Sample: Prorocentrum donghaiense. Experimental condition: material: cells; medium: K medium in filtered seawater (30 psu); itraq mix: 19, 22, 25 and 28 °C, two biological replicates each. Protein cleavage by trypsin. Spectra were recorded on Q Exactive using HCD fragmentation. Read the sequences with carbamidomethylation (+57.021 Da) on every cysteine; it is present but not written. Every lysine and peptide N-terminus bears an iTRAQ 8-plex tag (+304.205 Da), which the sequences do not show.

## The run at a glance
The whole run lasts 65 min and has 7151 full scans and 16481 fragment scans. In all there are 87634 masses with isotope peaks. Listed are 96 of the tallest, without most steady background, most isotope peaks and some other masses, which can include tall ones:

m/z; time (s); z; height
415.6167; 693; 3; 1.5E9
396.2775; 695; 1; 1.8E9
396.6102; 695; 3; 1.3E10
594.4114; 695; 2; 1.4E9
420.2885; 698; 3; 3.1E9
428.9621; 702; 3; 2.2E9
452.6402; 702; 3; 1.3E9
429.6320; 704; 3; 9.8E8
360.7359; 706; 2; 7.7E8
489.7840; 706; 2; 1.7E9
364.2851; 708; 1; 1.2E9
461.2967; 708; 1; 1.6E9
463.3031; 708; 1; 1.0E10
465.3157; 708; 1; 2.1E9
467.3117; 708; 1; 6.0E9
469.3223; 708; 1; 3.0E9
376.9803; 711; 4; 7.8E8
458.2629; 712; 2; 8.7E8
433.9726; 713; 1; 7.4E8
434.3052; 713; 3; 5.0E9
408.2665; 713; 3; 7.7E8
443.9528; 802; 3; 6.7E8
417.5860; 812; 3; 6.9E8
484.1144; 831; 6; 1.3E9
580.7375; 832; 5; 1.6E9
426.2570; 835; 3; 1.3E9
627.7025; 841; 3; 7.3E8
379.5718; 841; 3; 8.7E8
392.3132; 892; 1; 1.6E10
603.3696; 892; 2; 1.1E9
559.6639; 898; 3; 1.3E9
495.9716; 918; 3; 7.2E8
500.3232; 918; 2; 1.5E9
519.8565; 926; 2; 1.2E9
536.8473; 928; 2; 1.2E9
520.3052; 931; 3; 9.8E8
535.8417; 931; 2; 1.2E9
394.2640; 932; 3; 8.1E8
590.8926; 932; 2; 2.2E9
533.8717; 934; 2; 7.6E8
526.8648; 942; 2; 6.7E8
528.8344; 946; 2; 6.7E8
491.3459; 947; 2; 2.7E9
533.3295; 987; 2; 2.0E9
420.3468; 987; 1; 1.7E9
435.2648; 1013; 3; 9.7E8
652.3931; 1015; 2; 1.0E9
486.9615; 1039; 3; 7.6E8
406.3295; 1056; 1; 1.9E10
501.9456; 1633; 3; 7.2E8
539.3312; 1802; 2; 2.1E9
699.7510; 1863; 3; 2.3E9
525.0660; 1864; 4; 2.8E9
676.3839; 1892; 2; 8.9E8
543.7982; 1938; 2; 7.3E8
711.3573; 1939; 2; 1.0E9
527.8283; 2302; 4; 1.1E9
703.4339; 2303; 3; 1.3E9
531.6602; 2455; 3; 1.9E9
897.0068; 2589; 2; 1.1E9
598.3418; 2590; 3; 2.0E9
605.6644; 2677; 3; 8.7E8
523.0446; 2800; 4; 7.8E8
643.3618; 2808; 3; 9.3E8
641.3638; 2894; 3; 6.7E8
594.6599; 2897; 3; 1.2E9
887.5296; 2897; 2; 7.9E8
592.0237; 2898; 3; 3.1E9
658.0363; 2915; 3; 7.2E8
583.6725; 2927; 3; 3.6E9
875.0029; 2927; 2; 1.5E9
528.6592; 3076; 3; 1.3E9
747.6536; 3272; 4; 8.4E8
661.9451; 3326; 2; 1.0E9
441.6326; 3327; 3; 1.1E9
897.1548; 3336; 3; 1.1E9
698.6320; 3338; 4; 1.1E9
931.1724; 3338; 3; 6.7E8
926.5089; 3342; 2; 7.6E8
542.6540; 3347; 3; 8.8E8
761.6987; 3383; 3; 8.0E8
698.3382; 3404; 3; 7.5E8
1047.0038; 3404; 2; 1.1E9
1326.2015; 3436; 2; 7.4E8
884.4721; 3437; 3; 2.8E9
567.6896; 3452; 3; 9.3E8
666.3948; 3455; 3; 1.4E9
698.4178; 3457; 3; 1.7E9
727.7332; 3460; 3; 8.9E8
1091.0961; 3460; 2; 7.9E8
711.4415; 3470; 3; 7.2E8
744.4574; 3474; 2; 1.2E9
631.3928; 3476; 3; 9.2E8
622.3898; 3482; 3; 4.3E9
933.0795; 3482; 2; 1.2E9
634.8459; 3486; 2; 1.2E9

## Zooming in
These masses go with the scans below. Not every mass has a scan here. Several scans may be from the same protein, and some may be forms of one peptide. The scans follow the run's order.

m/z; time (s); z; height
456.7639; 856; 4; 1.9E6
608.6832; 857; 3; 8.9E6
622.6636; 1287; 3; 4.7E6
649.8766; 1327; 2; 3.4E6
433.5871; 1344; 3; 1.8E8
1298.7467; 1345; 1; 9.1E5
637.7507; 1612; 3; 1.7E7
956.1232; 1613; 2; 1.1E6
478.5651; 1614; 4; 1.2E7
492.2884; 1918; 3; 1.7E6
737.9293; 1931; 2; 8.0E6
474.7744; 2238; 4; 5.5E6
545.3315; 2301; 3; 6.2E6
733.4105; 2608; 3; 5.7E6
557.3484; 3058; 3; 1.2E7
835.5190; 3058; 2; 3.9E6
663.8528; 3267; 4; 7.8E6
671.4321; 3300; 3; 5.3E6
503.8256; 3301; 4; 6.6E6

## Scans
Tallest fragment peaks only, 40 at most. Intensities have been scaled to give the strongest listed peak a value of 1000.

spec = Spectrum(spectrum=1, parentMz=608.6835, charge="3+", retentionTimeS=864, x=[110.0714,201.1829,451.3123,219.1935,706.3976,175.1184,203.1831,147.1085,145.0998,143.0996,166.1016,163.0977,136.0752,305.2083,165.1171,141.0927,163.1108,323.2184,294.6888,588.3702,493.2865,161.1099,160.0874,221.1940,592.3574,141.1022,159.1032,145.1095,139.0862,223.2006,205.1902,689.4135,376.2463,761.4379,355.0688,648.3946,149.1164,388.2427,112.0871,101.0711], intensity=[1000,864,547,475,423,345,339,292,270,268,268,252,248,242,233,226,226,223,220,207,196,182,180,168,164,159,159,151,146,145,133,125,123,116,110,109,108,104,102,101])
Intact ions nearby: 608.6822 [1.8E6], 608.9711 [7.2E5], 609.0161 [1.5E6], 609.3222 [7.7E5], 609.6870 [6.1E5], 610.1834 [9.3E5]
Peptide call: TSVNLSTGATHK
Estimated probability: 99%
Source protein: STAS domain-containing protein (PCOR1329_LOCUS10215, A0ABN9QDJ0, Prorocentrum cordatum)
Interpreted peaks: 110.0714 (immonium H), 451.3123 (y(1)), 706.3976 (b(4)), 305.2083 (cleaved tag), 294.6888 (y(2)^2), 588.3702 (y(2)), 493.2865 (b(2)), 592.3574 (b(3)), 689.4135 (y(3))

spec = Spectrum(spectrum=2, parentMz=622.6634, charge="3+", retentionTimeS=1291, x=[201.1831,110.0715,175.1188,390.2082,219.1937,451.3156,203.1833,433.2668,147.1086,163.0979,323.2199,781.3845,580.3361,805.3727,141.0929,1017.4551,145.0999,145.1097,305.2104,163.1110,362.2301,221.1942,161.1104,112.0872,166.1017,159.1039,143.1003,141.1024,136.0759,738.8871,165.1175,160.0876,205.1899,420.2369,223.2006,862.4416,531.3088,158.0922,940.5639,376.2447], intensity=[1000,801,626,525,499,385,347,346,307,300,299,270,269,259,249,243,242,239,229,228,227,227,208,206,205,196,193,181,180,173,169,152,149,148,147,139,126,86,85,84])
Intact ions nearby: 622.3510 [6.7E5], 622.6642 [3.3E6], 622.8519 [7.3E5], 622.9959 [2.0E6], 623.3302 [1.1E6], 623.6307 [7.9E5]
Peptide call: GAFLRPDSVNDTNR
Estimated probability: 99%
Source protein: N-acetyl-gamma-glutamyl-phosphate reductase dimerisation domain-containing protein (PCOR1329_LOCUS21426, A0ABN9RNN5, Prorocentrum cordatum)
Interpreted peaks: 175.1188 (y(1)), 390.2082 (y(3)), 433.2668 (b(2)), 580.3361 (b(3)), 805.3727 (y(7)), 1017.4551 (y(9)), 305.2104 (cleaved tag), 362.2301 (b(1)), 112.0872 (immonium R-17), 738.8871 (b(11)^2), 531.3088 (b(7)^2), 158.0922 (y(1)-17)

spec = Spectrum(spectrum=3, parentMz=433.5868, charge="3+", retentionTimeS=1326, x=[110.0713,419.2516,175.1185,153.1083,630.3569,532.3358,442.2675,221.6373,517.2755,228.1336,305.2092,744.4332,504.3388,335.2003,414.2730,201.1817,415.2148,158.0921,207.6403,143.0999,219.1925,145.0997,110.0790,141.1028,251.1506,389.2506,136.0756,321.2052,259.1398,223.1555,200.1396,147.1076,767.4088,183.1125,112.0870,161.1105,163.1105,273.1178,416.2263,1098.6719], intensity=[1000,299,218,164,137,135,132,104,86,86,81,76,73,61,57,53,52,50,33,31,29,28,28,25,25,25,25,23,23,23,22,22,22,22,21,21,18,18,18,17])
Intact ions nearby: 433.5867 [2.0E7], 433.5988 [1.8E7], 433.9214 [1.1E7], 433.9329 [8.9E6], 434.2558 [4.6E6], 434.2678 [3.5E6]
Peptide call: NLHLNLDR
Estimated probability: 95%
Source protein: RRM domain-containing protein (PCOR1329_LOCUS49767, A0ABN9UR99, Prorocentrum cordatum)
Interpreted peaks: 110.0713 (immonium H), 419.2516 (b(1)), 175.1185 (y(1)), 630.3569 (y(5)), 532.3358 (b(2)), 517.2755 (y(4)), 228.1336 (internal-LN), 305.2092 (cleaved tag), 504.3388 (a(2)), 335.2003 (b(3)^2), 158.0921 (y(1)-17), 251.1506 (internal-LH), 259.1398 (y(4)^2), 223.1555 (internal-LH-28), 200.1396 (internal-LN-28), 767.4088 (y(6)), 112.0870 (immonium R-17), 273.1178 (y(2)-17)

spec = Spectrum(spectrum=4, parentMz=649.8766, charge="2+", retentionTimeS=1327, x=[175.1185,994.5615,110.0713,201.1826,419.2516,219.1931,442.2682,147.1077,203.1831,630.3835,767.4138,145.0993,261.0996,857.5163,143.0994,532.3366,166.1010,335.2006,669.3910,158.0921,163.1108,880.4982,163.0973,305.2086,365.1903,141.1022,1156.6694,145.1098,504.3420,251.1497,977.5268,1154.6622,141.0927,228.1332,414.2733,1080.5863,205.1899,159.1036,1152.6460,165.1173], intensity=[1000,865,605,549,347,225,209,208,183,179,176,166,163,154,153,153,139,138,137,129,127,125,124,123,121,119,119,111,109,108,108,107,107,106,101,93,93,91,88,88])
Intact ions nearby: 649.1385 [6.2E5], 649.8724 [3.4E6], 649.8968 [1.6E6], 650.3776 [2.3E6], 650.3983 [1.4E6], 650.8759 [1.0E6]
The same neutral mass as scan 3, at another charge and at about the same time. The peaks in common include scan 3's b(1), b(2), y(1) and y(6).
Peptide call: NLHLNLDR
Estimated probability: 95%
Source protein: RRM domain-containing protein (PCOR1329_LOCUS49767, A0ABN9UR99, Prorocentrum cordatum)
Interpreted peaks: 175.1185 (y(1)), 110.0713 (immonium H), 419.2516 (b(1)), 767.4138 (y(6)), 532.3366 (b(2)), 669.3910 (b(3)), 158.0921 (y(1)-17), 880.4982 (y(7)), 305.2086 (cleaved tag), 365.1903 (internal-HLN), 504.3420 (a(2))

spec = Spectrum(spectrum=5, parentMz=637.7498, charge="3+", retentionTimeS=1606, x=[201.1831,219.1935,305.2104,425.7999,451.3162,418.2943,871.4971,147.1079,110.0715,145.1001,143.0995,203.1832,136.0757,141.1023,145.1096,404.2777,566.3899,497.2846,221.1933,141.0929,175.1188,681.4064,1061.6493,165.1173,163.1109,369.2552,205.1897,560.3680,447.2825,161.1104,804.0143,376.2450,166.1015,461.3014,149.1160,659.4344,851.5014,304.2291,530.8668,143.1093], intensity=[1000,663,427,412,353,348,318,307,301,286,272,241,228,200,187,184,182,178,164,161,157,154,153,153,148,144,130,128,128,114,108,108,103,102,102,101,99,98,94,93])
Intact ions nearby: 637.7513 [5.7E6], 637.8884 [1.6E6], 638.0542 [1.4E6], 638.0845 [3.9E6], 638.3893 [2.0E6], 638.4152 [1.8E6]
Peptide call: LKPLAVTEK
Estimated probability: 99%
Source protein: Nucleoside-diphosphate kinase (PCOR1329_LOCUS18876, A0ABN9RCM9, Prorocentrum cordatum)
Interpreted peaks: 305.2104 (cleaved tag), 425.7999 (b(2)^2), 451.3162 (y(1)), 418.2943 (b(1)), 566.3899 (b(5)^2), 681.4064 (y(3)), 1061.6493 (y(7)), 851.5014 (y(5)), 530.8668 (b(4)^2)

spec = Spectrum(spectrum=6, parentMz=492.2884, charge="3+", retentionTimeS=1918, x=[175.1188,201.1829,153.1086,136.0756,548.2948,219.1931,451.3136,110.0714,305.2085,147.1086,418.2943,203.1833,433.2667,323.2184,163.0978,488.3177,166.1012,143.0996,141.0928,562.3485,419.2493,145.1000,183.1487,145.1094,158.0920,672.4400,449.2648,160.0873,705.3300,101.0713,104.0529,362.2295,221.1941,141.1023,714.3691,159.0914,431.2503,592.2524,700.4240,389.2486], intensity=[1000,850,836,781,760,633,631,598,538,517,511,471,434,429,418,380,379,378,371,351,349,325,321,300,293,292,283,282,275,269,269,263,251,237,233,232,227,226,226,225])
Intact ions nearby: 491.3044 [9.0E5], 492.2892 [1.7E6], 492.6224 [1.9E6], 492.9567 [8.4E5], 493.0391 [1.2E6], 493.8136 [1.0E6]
Peptide call: QDPSAALVTLR
Estimated probability: 99%
Source protein: Radial spoke head protein 9 homolog (PCOR1329_LOCUS62828, A0ABN9W379, Prorocentrum cordatum)
Interpreted peaks: 175.1188 (y(1)), 548.2948 (b(2)), 433.2667 (b(1)), 488.3177 (y(4)), 158.0920 (y(1)-17), 672.4400 (y(6)), 101.0713 (immonium Q), 714.3691 (b(4)-18), 389.2486 (y(3))

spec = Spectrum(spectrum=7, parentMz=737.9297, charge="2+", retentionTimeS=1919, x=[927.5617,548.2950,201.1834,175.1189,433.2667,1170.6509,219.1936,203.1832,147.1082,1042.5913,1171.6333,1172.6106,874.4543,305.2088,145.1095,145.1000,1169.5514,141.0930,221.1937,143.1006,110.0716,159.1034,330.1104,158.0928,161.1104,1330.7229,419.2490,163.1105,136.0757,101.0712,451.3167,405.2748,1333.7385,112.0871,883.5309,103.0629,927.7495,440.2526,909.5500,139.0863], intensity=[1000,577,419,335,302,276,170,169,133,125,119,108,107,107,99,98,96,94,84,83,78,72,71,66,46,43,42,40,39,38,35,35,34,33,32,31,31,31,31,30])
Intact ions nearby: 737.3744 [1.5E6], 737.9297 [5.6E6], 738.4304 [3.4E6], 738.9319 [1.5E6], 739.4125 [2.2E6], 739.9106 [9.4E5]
The same neutral mass as scan 6, in a different charge state and at about the same time. Shared peaks include that scan's b(1), b(2) and y(1).
Peptide call: QDPSAALVTLR
Estimated probability: 90%
Source protein: Radial spoke head protein 9 homolog (PCOR1329_LOCUS62828, A0ABN9W379, Prorocentrum cordatum)
Interpreted peaks: 927.5617 (y(9)), 548.2950 (b(2)), 175.1189 (y(1)), 433.2667 (b(1)), 1042.5913 (y(10)), 874.4543 (b(6)), 158.0928 (y(1)-17), 101.0712 (immonium Q), 405.2748 (a(1)), 112.0871 (immonium R-17), 440.2526 (internal-PSAAL), 909.5500 (y(9)-18)

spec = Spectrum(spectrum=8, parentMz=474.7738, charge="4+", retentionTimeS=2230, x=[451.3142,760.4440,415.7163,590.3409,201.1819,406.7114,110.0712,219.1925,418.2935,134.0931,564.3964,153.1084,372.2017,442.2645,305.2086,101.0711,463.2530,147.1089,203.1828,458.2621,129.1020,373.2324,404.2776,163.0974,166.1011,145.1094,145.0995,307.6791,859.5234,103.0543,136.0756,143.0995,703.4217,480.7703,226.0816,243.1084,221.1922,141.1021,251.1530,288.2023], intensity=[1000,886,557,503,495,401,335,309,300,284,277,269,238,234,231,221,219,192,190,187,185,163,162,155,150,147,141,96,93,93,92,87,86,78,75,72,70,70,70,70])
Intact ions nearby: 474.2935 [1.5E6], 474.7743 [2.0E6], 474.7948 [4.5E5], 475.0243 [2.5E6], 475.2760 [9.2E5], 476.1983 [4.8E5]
Peptide call: no reliable match

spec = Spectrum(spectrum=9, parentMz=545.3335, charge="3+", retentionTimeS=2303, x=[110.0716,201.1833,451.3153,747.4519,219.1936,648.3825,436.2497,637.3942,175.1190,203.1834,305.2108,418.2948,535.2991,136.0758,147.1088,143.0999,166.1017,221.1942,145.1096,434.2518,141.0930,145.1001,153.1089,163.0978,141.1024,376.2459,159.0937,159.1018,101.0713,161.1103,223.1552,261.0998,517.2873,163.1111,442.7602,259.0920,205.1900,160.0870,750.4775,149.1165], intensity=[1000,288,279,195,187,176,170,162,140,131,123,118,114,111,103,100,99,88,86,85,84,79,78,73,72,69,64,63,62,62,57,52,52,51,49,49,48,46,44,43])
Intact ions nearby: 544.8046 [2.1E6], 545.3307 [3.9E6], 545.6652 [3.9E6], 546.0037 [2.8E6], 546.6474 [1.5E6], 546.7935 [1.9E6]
Peptide call: ETIVHIWK
Estimated probability: 99%
Source protein: Beta-hexosaminidase (PCOR1329_LOCUS40750, A0ABN9TNF1, Prorocentrum cordatum)
Interpreted peaks: 110.0716 (immonium H), 451.3153 (y(1)), 747.4519 (b(4)), 648.3825 (b(3)), 637.3942 (y(2)), 305.2108 (cleaved tag), 535.2991 (b(2)), 434.2518 (b(1)), 517.2873 (b(2)-18), 442.7602 (b(5)^2), 750.4775 (y(3))

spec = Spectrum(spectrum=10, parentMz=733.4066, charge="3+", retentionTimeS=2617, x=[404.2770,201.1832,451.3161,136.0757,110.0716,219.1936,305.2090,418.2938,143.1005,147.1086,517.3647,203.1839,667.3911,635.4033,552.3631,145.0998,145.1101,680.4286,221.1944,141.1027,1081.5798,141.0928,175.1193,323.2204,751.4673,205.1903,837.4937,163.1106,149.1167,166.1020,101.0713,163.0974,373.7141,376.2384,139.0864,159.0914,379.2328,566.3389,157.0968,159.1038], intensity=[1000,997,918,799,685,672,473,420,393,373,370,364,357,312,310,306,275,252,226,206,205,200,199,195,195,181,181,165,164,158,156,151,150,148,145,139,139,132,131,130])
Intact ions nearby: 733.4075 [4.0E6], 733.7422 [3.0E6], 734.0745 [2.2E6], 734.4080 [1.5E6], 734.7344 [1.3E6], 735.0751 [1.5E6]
Peptide call: IVYASSSSVYGLN(+0.98)TK
Estimated probability: 99%
Source protein: NAD-dependent epimerase/dehydratase domain-containing protein (PCOR1329_LOCUS20846, A0ABN9RHW3, Prorocentrum cordatum)
Interpreted peaks: 451.3161 (y(1)), 136.0757 (immonium Y), 305.2090 (cleaved tag), 418.2938 (b(1)), 517.3647 (b(2)), 667.3911 (y(3)), 552.3631 (y(2)), 680.4286 (b(3)), 1081.5798 (b(8)-18), 751.4673 (b(4)), 837.4937 (y(5))

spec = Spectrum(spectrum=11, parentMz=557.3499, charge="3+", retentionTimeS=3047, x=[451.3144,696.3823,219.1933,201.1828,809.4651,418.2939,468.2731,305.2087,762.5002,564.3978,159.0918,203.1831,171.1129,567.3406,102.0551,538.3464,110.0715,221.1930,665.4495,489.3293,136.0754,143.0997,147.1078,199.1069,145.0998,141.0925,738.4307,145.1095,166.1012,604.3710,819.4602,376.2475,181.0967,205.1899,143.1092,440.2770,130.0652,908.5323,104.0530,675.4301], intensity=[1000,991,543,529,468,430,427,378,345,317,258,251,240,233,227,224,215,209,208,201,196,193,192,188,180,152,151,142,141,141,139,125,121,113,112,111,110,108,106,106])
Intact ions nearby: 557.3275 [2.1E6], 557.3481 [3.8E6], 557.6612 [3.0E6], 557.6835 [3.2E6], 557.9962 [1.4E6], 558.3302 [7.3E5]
Peptide call: YVELVPTIK
Estimated probability: 99%
Source protein: FAD-binding FR-type domain-containing protein (PCOR1329_LOCUS68538, A0ABN9WLQ7, Prorocentrum cordatum)
Interpreted peaks: 451.3144 (y(1)), 696.3823 (b(3)), 809.4651 (b(4)), 468.2731 (b(1)), 305.2087 (cleaved tag), 762.5002 (y(4)), 564.3978 (y(2)), 171.1129 (internal-PT-28), 567.3406 (b(2)), 102.0551 (immonium E), 665.4495 (y(3)), 136.0754 (immonium Y), 199.1069 (internal-PT), 181.0967 (internal-PT-18), 440.2770 (a(1)), 908.5323 (b(5))

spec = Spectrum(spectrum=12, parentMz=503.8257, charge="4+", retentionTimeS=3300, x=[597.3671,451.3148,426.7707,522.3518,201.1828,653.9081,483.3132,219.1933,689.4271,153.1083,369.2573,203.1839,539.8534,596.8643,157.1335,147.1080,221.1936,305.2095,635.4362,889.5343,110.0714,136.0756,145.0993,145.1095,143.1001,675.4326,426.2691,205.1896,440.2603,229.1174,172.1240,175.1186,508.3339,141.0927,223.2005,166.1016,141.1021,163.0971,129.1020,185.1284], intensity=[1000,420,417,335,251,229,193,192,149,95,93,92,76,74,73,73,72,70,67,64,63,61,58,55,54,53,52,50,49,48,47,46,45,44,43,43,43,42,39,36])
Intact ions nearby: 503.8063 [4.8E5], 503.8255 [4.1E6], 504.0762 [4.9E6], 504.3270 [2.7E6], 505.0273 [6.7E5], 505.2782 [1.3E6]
Peptide call: KDLLDLALAK
Estimated probability: 99%
Source protein: Ribosomal eL28/Mak16 domain-containing protein (PCOR1329_LOCUS54630, A0ABN9V539, Prorocentrum cordatum)
Interpreted peaks: 597.3671 (b(5)^2), 451.3148 (y(1)), 426.7707 (b(2)^2), 522.3518 (y(2)), 653.9081 (b(6)^2), 483.3132 (b(3)^2), 689.4271 (b(7)^2), 369.2573 (b(1)^2), 539.8534 (b(4)^2), 157.1335 (internal-LA-28), 305.2095 (cleaved tag), 635.4362 (y(3)), 229.1174 (internal-DL), 185.1284 (internal-LA)

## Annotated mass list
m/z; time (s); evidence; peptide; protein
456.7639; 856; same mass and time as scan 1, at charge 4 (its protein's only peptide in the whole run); TSVNLSTGATHK; STAS domain-containing protein (A0ABN9QDJ0) (rests on one peptide)
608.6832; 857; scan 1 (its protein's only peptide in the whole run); TSVNLSTGATHK; STAS domain-containing protein (A0ABN9QDJ0) (rests on one peptide)
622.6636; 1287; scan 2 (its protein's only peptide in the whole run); GAFLRPDSVNDTNR; N-acetyl-gamma-glutamyl-phosphate reductase dimerisation domain-containing protein (A0ABN9RNN5) (rests on one peptide)
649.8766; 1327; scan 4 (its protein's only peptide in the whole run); NLHLNLDR; RRM domain-containing protein (A0ABN9UR99) (rests on one peptide)
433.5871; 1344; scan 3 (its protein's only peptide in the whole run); NLHLNLDR; RRM domain-containing protein (A0ABN9UR99) (rests on one peptide)
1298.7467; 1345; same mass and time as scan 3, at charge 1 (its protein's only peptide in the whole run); NLHLNLDR; RRM domain-containing protein (A0ABN9UR99) (rests on one peptide)
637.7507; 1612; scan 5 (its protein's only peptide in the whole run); LKPLAVTEK; Nucleoside-diphosphate kinase (A0ABN9RCM9) (rests on one peptide)
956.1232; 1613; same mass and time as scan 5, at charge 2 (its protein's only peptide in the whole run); LKPLAVTEK; Nucleoside-diphosphate kinase (A0ABN9RCM9) (rests on one peptide)
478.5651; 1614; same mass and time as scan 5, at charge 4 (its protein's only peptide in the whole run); LKPLAVTEK; Nucleoside-diphosphate kinase (A0ABN9RCM9) (rests on one peptide)
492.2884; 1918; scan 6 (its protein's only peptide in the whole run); QDPSAALVTLR; Radial spoke head protein 9 homolog (A0ABN9W379) (rests on one peptide)
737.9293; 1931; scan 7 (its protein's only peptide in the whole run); QDPSAALVTLR; Radial spoke head protein 9 homolog (A0ABN9W379) (rests on one peptide)
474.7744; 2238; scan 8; unassigned; -
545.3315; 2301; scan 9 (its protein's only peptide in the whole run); ETIVHIWK; Beta-hexosaminidase (A0ABN9TNF1) (rests on one peptide)
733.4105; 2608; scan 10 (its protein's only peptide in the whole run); IVYASSSSVYGLN(+0.98)TK; NAD-dependent epimerase/dehydratase domain-containing protein (A0ABN9RHW3) (rests on one peptide)
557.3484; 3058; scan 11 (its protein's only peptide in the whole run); YVELVPTIK; FAD-binding FR-type domain-containing protein (A0ABN9WLQ7) (rests on one peptide)
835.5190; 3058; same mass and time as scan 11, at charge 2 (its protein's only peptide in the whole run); YVELVPTIK; FAD-binding FR-type domain-containing protein (A0ABN9WLQ7) (rests on one peptide)
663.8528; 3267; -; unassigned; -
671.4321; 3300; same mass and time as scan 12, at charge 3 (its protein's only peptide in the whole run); KDLLDLALAK; Ribosomal eL28/Mak16 domain-containing protein (A0ABN9V539) (rests on one peptide)
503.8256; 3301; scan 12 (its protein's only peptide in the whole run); KDLLDLALAK; Ribosomal eL28/Mak16 domain-containing protein (A0ABN9V539) (rests on one peptide)